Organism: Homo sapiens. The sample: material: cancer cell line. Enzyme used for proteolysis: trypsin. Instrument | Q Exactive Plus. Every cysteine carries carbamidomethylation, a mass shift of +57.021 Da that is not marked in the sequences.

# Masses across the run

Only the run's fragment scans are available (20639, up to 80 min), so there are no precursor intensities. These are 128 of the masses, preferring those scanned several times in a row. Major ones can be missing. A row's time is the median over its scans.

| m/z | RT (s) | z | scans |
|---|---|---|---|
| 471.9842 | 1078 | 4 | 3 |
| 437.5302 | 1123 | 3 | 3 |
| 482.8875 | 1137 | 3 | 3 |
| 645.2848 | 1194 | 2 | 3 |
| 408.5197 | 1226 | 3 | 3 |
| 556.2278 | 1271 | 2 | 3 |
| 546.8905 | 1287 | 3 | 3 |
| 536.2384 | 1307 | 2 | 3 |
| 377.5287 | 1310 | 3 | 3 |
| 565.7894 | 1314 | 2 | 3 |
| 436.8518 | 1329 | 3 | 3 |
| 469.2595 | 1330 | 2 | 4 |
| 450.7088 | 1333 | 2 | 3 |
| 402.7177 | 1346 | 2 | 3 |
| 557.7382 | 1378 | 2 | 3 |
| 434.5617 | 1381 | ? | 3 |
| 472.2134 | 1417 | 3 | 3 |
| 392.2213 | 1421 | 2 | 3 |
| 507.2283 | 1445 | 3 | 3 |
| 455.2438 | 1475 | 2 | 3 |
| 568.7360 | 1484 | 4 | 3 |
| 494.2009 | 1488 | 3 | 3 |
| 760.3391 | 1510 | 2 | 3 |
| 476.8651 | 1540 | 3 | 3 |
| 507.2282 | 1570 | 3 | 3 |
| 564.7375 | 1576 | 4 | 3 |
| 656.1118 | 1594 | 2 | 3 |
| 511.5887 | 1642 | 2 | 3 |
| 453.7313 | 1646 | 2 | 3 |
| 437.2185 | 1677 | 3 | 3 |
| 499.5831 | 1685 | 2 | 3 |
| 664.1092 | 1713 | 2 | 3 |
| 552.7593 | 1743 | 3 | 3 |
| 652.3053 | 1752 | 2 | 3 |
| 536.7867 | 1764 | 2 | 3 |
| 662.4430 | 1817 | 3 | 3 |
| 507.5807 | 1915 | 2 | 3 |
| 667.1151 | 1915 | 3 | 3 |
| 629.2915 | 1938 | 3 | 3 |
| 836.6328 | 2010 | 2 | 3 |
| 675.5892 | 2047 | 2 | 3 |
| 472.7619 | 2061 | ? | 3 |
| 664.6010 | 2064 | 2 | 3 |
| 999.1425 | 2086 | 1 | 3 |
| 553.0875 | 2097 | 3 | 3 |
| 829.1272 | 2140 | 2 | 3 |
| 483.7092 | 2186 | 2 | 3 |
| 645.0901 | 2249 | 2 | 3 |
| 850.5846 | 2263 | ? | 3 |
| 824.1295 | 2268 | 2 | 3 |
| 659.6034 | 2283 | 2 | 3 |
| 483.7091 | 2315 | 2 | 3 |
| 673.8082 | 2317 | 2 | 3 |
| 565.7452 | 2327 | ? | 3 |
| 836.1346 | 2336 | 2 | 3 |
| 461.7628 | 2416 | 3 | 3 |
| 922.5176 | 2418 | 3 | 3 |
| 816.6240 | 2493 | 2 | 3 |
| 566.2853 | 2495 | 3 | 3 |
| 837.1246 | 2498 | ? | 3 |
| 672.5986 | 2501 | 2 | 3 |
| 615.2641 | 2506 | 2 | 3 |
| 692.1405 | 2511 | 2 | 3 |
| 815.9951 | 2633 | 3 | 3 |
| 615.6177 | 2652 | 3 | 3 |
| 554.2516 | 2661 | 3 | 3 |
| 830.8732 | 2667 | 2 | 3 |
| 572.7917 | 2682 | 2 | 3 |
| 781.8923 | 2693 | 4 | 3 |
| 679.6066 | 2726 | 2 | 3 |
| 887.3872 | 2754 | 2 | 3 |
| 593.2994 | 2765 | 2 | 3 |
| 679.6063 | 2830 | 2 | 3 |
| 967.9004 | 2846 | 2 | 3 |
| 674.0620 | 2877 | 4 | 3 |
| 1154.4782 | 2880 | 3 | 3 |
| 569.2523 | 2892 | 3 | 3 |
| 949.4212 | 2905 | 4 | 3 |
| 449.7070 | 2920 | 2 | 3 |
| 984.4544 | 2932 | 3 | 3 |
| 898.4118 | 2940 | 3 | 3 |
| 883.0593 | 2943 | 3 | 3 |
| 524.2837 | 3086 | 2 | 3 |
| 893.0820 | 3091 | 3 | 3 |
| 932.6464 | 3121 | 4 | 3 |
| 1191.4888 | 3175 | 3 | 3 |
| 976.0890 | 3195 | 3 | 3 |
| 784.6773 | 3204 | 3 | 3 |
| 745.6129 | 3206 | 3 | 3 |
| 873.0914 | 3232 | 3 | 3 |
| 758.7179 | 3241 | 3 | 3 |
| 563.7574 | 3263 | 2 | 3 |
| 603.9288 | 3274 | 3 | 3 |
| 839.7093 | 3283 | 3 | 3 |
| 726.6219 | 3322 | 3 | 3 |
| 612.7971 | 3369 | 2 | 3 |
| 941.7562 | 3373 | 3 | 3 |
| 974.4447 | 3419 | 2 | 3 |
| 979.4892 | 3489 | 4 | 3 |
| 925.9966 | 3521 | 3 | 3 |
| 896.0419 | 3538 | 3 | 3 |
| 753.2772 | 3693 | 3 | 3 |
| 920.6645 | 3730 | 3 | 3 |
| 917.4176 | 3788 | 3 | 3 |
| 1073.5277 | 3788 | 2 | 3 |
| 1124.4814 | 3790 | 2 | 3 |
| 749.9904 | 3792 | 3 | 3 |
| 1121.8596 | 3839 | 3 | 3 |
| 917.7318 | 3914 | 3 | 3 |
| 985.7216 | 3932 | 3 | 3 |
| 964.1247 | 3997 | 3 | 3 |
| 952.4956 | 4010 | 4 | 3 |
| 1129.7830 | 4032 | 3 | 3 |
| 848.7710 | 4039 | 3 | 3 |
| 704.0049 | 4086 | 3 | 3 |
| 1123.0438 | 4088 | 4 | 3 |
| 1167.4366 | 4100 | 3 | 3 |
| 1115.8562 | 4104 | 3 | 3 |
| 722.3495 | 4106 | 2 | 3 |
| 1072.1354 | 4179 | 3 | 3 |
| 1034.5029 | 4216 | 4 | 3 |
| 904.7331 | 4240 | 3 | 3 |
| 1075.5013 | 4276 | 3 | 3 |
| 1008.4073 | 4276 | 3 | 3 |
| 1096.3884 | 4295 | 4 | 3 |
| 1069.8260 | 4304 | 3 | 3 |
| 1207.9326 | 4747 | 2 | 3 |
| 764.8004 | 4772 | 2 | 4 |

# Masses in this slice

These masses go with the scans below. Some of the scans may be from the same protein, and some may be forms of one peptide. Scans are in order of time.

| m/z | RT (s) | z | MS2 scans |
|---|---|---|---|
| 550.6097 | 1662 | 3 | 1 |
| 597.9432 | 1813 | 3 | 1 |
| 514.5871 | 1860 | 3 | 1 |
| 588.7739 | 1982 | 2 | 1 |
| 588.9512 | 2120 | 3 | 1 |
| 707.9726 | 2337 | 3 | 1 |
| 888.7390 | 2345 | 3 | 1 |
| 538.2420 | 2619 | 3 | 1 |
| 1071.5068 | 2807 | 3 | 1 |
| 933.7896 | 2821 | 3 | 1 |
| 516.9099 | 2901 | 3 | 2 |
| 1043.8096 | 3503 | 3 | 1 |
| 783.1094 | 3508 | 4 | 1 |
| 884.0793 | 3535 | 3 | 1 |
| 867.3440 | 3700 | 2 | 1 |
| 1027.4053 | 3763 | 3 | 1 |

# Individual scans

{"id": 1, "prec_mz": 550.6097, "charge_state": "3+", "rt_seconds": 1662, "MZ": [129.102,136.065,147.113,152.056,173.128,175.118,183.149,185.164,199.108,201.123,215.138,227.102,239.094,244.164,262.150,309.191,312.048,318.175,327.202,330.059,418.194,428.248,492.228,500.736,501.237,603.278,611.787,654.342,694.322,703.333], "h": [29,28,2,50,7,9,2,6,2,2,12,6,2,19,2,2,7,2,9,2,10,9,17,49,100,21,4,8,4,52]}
Peaks accounted for:
y1-H2O: 129.102
y1: 147.113
y2: 244.164
y3-H3PO4: 327.202
b4: 428.248
y10-NH3^2+: 603.278
y10^2+: 611.787
b6: 654.342
Proposed peptide: KVEAPETNIDKT[Phospho]PK
Certainty: 85%
Other possibilities: KVEAPET[Phospho]NIDKTPK - 5%
Too few site-determining ions to place the modification firmly.
Source protein: Zinc finger CCCH domain-containing protein 11A (ZC3H11A, O75152)

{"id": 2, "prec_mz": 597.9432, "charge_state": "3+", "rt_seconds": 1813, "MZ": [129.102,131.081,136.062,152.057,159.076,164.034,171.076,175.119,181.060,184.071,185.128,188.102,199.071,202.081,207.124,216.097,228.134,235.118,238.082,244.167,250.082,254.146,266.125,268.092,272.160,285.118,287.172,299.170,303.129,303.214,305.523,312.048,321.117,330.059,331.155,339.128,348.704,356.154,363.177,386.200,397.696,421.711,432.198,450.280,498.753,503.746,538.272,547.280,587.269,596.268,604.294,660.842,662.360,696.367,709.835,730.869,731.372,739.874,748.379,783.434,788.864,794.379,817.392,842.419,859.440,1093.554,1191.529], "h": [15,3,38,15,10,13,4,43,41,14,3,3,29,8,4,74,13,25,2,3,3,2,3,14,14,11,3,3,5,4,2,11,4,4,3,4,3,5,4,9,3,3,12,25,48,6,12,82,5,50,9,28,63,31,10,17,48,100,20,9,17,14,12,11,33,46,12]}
Peaks accounted for:
int SA-CO: 131.081
int SA: 159.076
y1: 175.119
int AL: 185.128
a2: 188.102
b2-NH3: 199.071
int PH-CO: 207.124
b2: 216.097
int LN: 228.134
int PH: 235.118
int HQ: 266.125
int SAL: 272.160
b3-H2O: 285.118
int ALN: 299.170
b3: 303.129
y2: 303.214
b4-H2O: 356.154
int PHQ: 363.177
int SALN: 386.200
y3: 450.280
y8-H3PO4^2+: 498.753
y9-H3PO4^2+: 547.280
y9^2+: 596.268
y11-H3PO4^2+: 660.842
y5: 662.360
y12-H3PO4^2+: 696.367
y11^2+: 709.835
y13-H3PO4^2+: 739.874
y13^2+: 788.864
b8-H2O: 817.392
y7-H3PO4: 859.440
y9-H3PO4: 1093.554
y9: 1191.529
Proposed peptide: SQSALNPHQS[Phospho]PDFKR
Certainty: 99%
Source protein: Mitogen-activated protein kinase kinase kinase 20 (MAP3K20, Q9NYL2)

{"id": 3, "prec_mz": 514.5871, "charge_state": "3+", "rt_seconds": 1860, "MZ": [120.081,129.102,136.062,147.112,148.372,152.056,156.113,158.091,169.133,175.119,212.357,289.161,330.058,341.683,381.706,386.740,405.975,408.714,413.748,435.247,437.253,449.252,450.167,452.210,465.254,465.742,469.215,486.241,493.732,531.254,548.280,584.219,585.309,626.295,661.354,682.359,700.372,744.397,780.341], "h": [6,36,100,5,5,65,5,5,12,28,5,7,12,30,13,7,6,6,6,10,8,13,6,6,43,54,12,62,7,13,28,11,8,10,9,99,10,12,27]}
Peaks accounted for:
y1-NH3: 158.091
y1: 175.119
y6-H3PO4^2+: 341.683
b6^2+: 381.706
y4-H3PO4: 486.241
b4-NH3: 531.254
b4: 548.280
y4: 584.219
y5-H3PO4: 585.309
b5: 661.354
y6-H3PO4: 682.359
b6-H2O: 744.397
y6: 780.341
Proposed peptide: KYQQITPVNQS[Phospho]R
Certainty: 99%
Source protein: Mitogen-activated protein kinase kinase kinase 20 (MAP3K20, Q9NYL2)

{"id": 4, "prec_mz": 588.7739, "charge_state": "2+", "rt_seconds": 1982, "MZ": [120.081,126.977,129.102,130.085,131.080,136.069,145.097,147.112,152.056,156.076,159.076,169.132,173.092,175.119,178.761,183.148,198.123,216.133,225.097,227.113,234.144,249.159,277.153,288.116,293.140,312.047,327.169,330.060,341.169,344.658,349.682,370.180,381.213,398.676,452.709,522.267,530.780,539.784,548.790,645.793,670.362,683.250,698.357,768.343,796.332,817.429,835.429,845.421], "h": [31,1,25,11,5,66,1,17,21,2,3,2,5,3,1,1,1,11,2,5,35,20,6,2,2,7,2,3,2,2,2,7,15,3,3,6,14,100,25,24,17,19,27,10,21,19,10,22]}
Peaks accounted for:
imm. F: 120.081
y1-H2O: 129.102
y1-NH3: 130.085
y1: 147.112
y2-H2O: 216.133
b2-NH3: 227.113
y2: 234.144
b6-H3PO4^2+: 293.140
b7-H3PO4^2+: 349.682
b4-H3PO4: 370.180
y3: 381.213
precursor-H3PO4^2+: 539.784
b6: 683.250
b7-H3PO4: 698.357
a7: 768.343
b7: 796.332
y8-H3PO4: 835.429
b8-H3PO4: 845.421
Proposed peptide: SRGS[Phospho]TNLFSK
Certainty: 80%
Other possibilities: SRGST[Phospho]NLFSK - 15%
Too few site-determining ions to place the modification firmly.
Source protein: MAP/microtubule affinity-regulating kinase 3 (MARK3, P27448)

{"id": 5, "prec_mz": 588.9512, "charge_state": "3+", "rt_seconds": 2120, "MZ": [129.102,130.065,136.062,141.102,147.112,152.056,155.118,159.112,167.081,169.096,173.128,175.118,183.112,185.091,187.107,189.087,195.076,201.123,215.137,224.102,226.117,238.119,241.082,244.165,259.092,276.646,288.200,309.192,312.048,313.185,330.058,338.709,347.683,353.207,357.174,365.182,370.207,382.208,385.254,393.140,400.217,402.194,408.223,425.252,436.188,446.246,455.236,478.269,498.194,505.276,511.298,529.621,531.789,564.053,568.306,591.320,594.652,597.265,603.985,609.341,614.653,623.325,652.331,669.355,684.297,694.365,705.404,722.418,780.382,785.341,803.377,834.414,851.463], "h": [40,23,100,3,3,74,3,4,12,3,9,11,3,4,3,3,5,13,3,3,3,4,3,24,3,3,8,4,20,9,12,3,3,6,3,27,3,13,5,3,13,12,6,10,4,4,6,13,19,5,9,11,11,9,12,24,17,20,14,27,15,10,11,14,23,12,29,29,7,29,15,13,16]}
Peaks accounted for:
y1-H2O: 129.102
y1: 147.112
b2-NH3: 183.112
int PAG: 226.117
y2: 244.165
y3-H3PO4: 313.185
b8-NH3^2+: 353.207
y4-H3PO4: 400.217
b5-NH3: 408.223
b5: 425.252
y4: 498.194
b6-NH3: 505.276
b7-H2O: 591.320
y5: 597.265
b7: 609.341
y6: 684.297
b8-NH3: 705.404
b8: 722.418
y7: 785.341
b9: 851.463
Proposed peptide: KAPAGPSLEETSVSS[Phospho]PK
Certainty: 95%
Source protein: HEAT repeat-containing protein 6 (HEATR6, Q6AI08)

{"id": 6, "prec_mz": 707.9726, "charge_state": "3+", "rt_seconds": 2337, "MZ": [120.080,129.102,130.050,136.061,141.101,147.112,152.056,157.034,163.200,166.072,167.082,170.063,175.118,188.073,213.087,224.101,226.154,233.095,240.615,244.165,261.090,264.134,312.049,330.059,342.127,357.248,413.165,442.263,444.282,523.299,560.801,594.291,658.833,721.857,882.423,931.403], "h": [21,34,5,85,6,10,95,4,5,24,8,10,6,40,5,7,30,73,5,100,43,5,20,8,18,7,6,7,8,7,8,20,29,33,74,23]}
Peaks accounted for:
imm. F: 120.080
y1-H2O: 129.102
y1: 147.112
y2-H2O: 226.154
a2: 233.095
y2: 244.165
b2: 261.090
y3: 357.248
y4: 444.282
y12^2+: 658.833
y14-H3PO4^2+: 721.857
y17-H3PO4^2+: 882.423
y17^2+: 931.403
Proposed peptide: MESSFGS[Phospho]PSKQESSESLPK
Certainty: 75%
Other possibilities: MESSFGSPSKQES[Phospho]SESLPK - 5%
Too few site-determining ions to place the modification firmly.
Source protein: Activating transcription factor 7-interacting protein 1 (ATF7IP, Q6VMQ6), if the peptide is right

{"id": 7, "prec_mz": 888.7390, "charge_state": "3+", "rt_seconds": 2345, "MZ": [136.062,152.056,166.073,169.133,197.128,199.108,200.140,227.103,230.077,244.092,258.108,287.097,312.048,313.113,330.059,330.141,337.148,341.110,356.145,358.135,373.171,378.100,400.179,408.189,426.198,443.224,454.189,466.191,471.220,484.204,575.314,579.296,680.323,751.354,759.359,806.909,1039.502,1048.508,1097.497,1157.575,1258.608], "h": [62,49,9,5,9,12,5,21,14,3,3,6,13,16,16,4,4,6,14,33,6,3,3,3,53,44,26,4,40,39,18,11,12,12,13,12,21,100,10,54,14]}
Peaks accounted for:
int PV-CO: 169.133
int PV: 197.128
int TP: 199.108
int PE: 227.103
int DN: 230.077
b3: 244.092
int EQ: 258.108
int GDN: 287.097
a4: 330.141
b4-NH3: 341.110
int PEE: 356.145
b4: 358.135
int GDNI: 400.179
a5: 443.224
b5-NH3: 454.189
b5: 471.220
int PEEQ: 484.204
y5: 575.314
y11-H3PO4^2+: 579.296
int PEEQPV: 680.323
y7-H3PO4: 759.359
y16-H3PO4^2+: 806.909
y20-H3PO4^2+: 1048.508
y20^2+: 1097.497
y11-H3PO4: 1157.575
Proposed peptide: AGDNIPEEQPVASTPTTVS[Phospho]DGENKK
Certainty: 80%
Other possibilities: AGDNIPEEQPVASTPTT[Phospho]VSDGENKK - 5%; AGDNIPEEQPVASTPT[Phospho]TVSDGENKK - 5%
Too few site-determining ions to place the modification firmly.
Source protein: Thioredoxin-related transmembrane protein 2 (TMX2, Q9Y320)

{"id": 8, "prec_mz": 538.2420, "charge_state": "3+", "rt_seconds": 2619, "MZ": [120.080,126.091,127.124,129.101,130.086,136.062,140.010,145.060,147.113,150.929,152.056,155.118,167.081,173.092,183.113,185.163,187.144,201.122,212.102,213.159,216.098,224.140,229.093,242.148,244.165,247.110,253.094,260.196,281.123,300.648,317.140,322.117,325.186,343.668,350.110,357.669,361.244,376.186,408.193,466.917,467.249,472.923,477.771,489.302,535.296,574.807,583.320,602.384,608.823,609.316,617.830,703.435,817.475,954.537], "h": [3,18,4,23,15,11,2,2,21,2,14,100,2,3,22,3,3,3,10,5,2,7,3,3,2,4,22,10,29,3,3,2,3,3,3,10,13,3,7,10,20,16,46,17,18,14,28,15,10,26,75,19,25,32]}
Peaks accounted for:
y1-H2O: 129.101
y1-NH3: 130.086
a1: 140.010
y1: 147.113
b2-H3PO4: 183.113
int PN: 212.102
int NT: 216.098
int LQ: 242.148
a2: 253.094
y2: 260.196
b3-H3PO4: 350.110
y3: 361.244
y8^2+: 477.771
y4: 489.302
y10-NH3^2+: 574.807
y10^2+: 583.320
y5: 602.384
y11-H3PO4^2+: 617.830
y6: 703.435
y7: 817.475
y8: 954.537
Proposed peptide: S[Phospho]LS[Phospho]PNHNTLQTLK
Certainty: 99%
Source protein: E3 ubiquitin-protein ligase MYCBP2 (MYCBP2, O75592)

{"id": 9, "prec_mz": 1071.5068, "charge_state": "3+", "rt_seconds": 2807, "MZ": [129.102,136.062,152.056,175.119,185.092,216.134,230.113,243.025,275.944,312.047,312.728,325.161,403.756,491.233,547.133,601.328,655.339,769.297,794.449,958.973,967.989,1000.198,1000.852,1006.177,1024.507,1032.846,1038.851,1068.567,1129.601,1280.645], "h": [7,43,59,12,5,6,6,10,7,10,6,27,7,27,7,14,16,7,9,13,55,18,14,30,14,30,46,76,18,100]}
Peaks accounted for:
y1: 175.119
int PS: 185.092
int SK: 216.134
b3: 325.161
b5-H3PO4: 491.233
y5: 601.328
b7-H2O: 769.297
y19^2+: 967.989
precursor-H3PO4^3+: 1038.851
y10: 1068.567
y12: 1280.645
Proposed peptide: [Gln->pyro-Glu]-QGRPS[Phospho]PTS[Phospho]PVKPSSPASKPDGPAELPLTDR
Certainty: 35%
Other possibilities: [Gln->pyro-Glu]-QGRPS[Phospho]PT[Phospho]SPVKPSSPASKPDGPAELPLTDR - 15%; [Gln->pyro-Glu]-QGRPS[Phospho]PTSPVKPSS[Phospho]PASKPDGPAELPLTDR - 5%
Too few site-determining ions to place the modification firmly.
Source protein: Rap guanine nucleotide exchange factor 1 (RAPGEF1, Q13905), if the peptide is right

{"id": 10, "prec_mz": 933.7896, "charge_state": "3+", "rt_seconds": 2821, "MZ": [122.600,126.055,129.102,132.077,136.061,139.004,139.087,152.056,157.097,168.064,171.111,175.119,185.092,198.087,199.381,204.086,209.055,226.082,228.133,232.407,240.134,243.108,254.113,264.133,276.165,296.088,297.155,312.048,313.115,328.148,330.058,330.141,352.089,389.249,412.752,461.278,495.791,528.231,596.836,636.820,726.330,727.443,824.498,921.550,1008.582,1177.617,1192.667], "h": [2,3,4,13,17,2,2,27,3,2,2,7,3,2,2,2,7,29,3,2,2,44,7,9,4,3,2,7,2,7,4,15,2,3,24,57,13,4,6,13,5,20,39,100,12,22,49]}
Peaks accounted for:
int SP-CO: 157.097
y1: 175.119
int SP: 185.092
b2-NH3: 226.082
b2: 243.108
y2: 276.165
b3-NH3: 313.115
int PTE: 328.148
b3: 330.141
y3: 389.249
y7^2+: 412.752
y8^2+: 461.278
y9-H2O^2+: 495.791
int PTEAE: 528.231
y11^2+: 596.836
y6: 727.443
y7: 824.498
y8: 921.550
y9: 1008.582
y11: 1192.667
Proposed peptide: NQSPTEAEKPASSS[Phospho]LPSSPPPQLLTR
Certainty: 35%
Other possibilities: NQSPTEAEKPASS[Phospho]SLPSSPPPQLLTR - 30%; NQSPTEAEKPAS[Phospho]SSLPSSPPPQLLTR - 20%; NQSPT[Phospho]EAEKPASSSLPSSPPPQLLTR - 5%
Too few site-determining ions to place the modification firmly.
Source protein: Nuclear pore complex protein Nup88 (NUP88, Q99567)

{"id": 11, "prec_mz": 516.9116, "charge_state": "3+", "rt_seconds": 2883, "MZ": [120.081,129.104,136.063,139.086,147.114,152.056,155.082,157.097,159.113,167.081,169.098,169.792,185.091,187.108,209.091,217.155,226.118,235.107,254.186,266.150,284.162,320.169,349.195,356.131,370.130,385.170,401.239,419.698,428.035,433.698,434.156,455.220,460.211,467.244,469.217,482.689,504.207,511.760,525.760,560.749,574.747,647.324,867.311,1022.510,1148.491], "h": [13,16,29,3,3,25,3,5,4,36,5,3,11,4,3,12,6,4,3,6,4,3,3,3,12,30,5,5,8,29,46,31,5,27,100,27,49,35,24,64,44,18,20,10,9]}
Peaks accounted for:
int GP: 155.082
int PS-CO: 157.097
int SV-CO: 159.113
int PS-H2O: 167.081
int PA: 169.098
int PS: 185.091
int SV: 187.108
y2: 217.155
int AGP: 226.118
int PSV-H2O: 266.150
int PSV: 284.162
b2: 320.169
b5^2+: 370.130
b7-H3PO4^2+: 385.170
y4: 401.239
b8-H3PO4^2+: 433.698
b7^2+: 434.156
b9-H3PO4^2+: 469.217
b8^2+: 482.689
b10-H3PO4^2+: 525.760
b10^2+: 574.747
b7: 867.311
b10: 1148.491
Proposed peptide: RYS[Phospho]DHAGPAIPSVV
Certainty: 99%
Source protein: MAP/microtubule affinity-regulating kinase 3 (MARK3, P27448)

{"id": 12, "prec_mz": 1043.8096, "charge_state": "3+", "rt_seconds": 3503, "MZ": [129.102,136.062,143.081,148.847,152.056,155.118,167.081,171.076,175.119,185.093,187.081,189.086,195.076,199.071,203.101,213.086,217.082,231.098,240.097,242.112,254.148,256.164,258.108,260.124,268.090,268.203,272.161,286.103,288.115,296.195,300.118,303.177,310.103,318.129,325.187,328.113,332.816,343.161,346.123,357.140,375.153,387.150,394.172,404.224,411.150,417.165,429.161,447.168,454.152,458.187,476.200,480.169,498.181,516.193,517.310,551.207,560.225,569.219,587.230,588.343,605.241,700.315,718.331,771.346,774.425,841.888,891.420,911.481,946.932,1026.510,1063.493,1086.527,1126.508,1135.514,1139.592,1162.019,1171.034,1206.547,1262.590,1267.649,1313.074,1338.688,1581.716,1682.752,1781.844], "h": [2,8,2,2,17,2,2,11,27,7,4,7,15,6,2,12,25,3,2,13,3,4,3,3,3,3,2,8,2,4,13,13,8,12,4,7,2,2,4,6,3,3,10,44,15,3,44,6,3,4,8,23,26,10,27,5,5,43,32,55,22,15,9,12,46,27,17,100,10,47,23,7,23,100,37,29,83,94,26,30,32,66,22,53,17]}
Peaks accounted for:
int AA: 143.081
int TS-H2O: 171.076
y1: 175.119
int TS: 189.086
int TD-H2O: 199.071
a2: 203.101
b2-H2O: 213.086
int TD: 217.082
b2: 231.098
int QE-H2O: 240.097
int TSA-H2O: 242.112
int SAL-H2O: 254.148
int ALA: 256.164
int QE: 258.108
int TSA: 260.124
int SAL: 272.161
y2: 303.177
a3: 318.129
b3-H2O: 328.113
b3: 346.123
int DTSA: 375.153
y3: 404.224
b4-H2O: 429.161
b4: 447.168
b5-H2O: 516.193
y4: 517.310
b6-H2O: 587.230
y5: 588.343
b6: 605.241
b7-H2O: 700.315
b7: 718.331
b8-H2O: 771.346
y6: 774.425
y13^2+: 841.888
y14^2+: 891.420
y7: 911.481
y15-H2O^2+: 946.932
y8: 1026.510
y17^2+: 1063.493
y19-H2O^2+: 1126.508
y19^2+: 1135.514
y9: 1139.592
y20-H2O^2+: 1162.019
y20^2+: 1171.034
y21^2+: 1206.547
y10: 1267.649
y11: 1338.688
y12: 1581.716
y13: 1682.752
y14: 1781.844
Proposed peptide: ETDTSALAAGSSQEVTY[Phospho]AQLDHWALTQR
Certainty: 99%
Source protein: Leukocyte-associated immunoglobulin-like receptor 1 (LAIR1, Q6GTX8)

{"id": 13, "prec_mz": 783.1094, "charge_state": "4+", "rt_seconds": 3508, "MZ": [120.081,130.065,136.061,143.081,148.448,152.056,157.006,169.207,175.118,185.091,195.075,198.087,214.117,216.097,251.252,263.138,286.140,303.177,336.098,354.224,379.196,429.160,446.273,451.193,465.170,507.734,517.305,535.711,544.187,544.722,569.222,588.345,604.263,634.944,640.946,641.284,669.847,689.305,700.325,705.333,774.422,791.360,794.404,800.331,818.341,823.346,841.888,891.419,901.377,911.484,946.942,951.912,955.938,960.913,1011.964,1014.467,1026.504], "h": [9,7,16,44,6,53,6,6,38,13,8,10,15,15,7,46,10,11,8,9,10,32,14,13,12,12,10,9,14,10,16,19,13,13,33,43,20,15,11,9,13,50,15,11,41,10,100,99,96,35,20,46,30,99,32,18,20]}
The same neutral mass as scan 12, at another charge and at about the same time. The peaks in common include scan 12's y2, y4, y5, y6, y7, y8, y13^2+ and y14^2+.
Peaks accounted for:
y1: 175.118
int AGS-H2O: 198.087
int AGS: 216.097
y2: 303.177
b4-H2O: 429.160
y4: 517.305
y5: 588.345
y11^2+: 669.847
y6: 774.422
y12^2+: 791.360
y13^2+: 841.888
y14^2+: 891.419
y7: 911.484
y15-H2O^2+: 946.942
y15^2+: 955.938
y8: 1026.504
Proposed peptide: ETDTSALAAGSSQEVTY[Phospho]AQLDHWALTQR
Certainty: 90%
Source protein: Leukocyte-associated immunoglobulin-like receptor 1 (LAIR1, Q6GTX8)

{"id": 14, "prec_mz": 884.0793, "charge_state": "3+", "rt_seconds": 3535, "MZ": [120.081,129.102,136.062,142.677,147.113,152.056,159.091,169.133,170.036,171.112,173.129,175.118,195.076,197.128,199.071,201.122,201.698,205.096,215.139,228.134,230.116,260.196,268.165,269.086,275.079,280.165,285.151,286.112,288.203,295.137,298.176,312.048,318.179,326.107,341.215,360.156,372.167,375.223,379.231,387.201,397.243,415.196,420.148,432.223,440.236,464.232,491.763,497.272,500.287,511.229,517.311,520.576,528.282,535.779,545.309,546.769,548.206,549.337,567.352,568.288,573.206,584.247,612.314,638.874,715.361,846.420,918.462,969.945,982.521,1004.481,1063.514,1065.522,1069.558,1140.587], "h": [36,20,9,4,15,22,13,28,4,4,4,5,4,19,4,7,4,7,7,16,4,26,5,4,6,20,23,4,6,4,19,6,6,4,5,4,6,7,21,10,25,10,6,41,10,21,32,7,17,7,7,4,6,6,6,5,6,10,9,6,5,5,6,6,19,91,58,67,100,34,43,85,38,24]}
Peaks accounted for:
imm. F: 120.081
y1-H2O: 129.102
y1: 147.113
b2: 205.096
y2: 260.196
b3: 318.179
y3: 375.223
b4-NH3: 415.196
b4: 432.223
a5: 517.311
b5-NH3: 528.282
b5: 545.309
y18-H3PO4^2+: 1004.481
y9: 1063.514
Proposed peptide: FGINIPS[Phospho]PEHSNTIDVCNTVDIK
Certainty: 45%
Other possibilities: FGINIPSPEHSNT[Phospho]IDVCNTVDIK - 25%; FGINIPSPEHS[Phospho]NTIDVCNTVDIK - 20%
Too few site-determining ions to place the modification firmly.
Source protein: E3 ubiquitin-protein ligase MSL2 (MSL2, Q9HCI7)

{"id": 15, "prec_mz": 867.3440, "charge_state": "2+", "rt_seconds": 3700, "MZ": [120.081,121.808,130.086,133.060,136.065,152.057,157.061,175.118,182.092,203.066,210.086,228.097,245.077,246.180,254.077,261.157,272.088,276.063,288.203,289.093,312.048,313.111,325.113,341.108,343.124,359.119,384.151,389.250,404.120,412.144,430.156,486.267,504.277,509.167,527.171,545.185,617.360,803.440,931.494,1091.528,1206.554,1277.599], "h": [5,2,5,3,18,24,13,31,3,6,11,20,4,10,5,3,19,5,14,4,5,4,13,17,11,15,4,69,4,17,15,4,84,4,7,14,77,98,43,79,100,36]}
Peaks accounted for:
y1: 175.118
b2: 203.066
b3-H3PO4: 272.088
int DC: 276.063
y2: 288.203
int CQ: 289.093
b4-H3PO4: 359.119
y3: 389.250
int DCQ: 404.120
b5-H3PO4: 430.156
y4-H2O: 486.267
y4: 504.277
b6-H3PO4: 545.185
y5: 617.360
y6: 803.440
y7: 931.494
y8: 1091.528
y9: 1206.554
y10: 1277.599
Proposed peptide: SDS[Phospho]SADCQWLDTLR
Certainty: 60%
Other possibilities: SDSS[Phospho]ADCQWLDTLR - 35%
Too few site-determining ions to place the modification firmly.
Source protein: Mitogen-activated protein kinase kinase kinase 20 (MAP3K20, Q9NYL2)

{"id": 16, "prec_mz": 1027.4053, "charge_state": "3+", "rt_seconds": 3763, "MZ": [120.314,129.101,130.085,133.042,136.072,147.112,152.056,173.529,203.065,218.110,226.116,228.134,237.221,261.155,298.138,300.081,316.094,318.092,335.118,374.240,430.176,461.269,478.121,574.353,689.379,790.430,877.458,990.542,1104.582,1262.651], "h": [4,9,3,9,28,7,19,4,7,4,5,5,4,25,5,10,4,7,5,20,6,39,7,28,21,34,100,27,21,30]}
Peaks accounted for:
y1-H2O: 129.101
y1-NH3: 130.085
imm. C(cam): 133.042
y1: 147.112
b2: 203.065
int NL: 228.134
y2: 261.155
b3-H2O: 300.081
b3: 318.092
y3: 374.240
y4: 461.269
b4: 478.121
y5: 574.353
y6: 689.379
y7: 790.430
y8: 877.458
y9: 990.542
y10: 1104.582
y12: 1262.651
Proposed peptide: DSDCSS[Phospho]LCTSESMDYGTNLSTDLSLNK
Certainty: 30%
Other possibilities: DSDCSSLCTSES[Phospho]MDYGTNLSTDLSLNK - 20%; DSDCSSLCTS[Phospho]ESMDYGTNLSTDLSLNK - 20%; DSDCS[Phospho]SLCTSESMDYGTNLSTDLSLNK - 20%
Too few site-determining ions to place the modification firmly.
Source protein: Serine/threonine-protein kinase 10 (STK10, O94804)

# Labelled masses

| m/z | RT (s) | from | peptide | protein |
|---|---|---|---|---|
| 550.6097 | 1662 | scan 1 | KVEAPETNIDKT[Phospho]PK (site uncertain) | ZC3H11A |
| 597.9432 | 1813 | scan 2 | SQSALNPHQS[Phospho]PDFKR | MAP3K20 |
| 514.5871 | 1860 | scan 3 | KYQQITPVNQS[Phospho]R | MAP3K20 |
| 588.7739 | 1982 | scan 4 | SRGS[Phospho]TNLFSK (site uncertain) | MARK3 |
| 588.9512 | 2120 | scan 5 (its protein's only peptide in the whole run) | KAPAGPSLEETSVSS[Phospho]PK | HEATR6 (rests on one peptide) |
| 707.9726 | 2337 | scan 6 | MESSFGS[Phospho]PSKQESSESLPK (uncertain) | ATF7IP, if the peptide is right |
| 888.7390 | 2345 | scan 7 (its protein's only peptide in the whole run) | AGDNIPEEQPVASTPTTVS[Phospho]DGENKK (site uncertain) | TMX2 (rests on one peptide) |
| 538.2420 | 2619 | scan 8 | S[Phospho]LS[Phospho]PNHNTLQTLK | MYCBP2 |
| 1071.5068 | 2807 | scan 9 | [Gln->pyro-Glu]-QGRPS[Phospho]PTS[Phospho]PVKPSSPASKPDGPAELPLTDR (only a guess) | RAPGEF1, if the peptide is right |
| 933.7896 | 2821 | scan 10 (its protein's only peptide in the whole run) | NQSPTEAEKPASSS[Phospho]LPSSPPPQLLTR (site uncertain) | NUP88 (rests on one peptide) |
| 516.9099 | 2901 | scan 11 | RYS[Phospho]DHAGPAIPSVV | MARK3 |
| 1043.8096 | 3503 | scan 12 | ETDTSALAAGSSQEVTY[Phospho]AQLDHWALTQR | LAIR1 |
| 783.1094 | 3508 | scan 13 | ETDTSALAAGSSQEVTY[Phospho]AQLDHWALTQR | LAIR1 |
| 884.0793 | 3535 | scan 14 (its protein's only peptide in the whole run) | FGINIPS[Phospho]PEHSNTIDVCNTVDIK (site uncertain) | MSL2 (rests on one peptide) |
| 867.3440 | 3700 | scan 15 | SDS[Phospho]SADCQWLDTLR (site uncertain) | MAP3K20 |
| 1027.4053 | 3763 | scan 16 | DSDCSS[Phospho]LCTSESMDYGTNLSTDLSLNK (site uncertain) | STK10 |

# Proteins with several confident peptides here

- Scans 2, 3 and 15: 3 peptides of Mitogen-activated protein kinase kinase kinase 20 (MAP3K20, Q9NYL2). These scans cover residues 565-578, 623-634 and 718-732 of its 800 residues.
- Scans 4 and 11: 2 peptides of MAP/microtubule affinity-regulating kinase 3 (MARK3, P27448). These scans cover residues 417-430 and 598-607 of its 753 residues.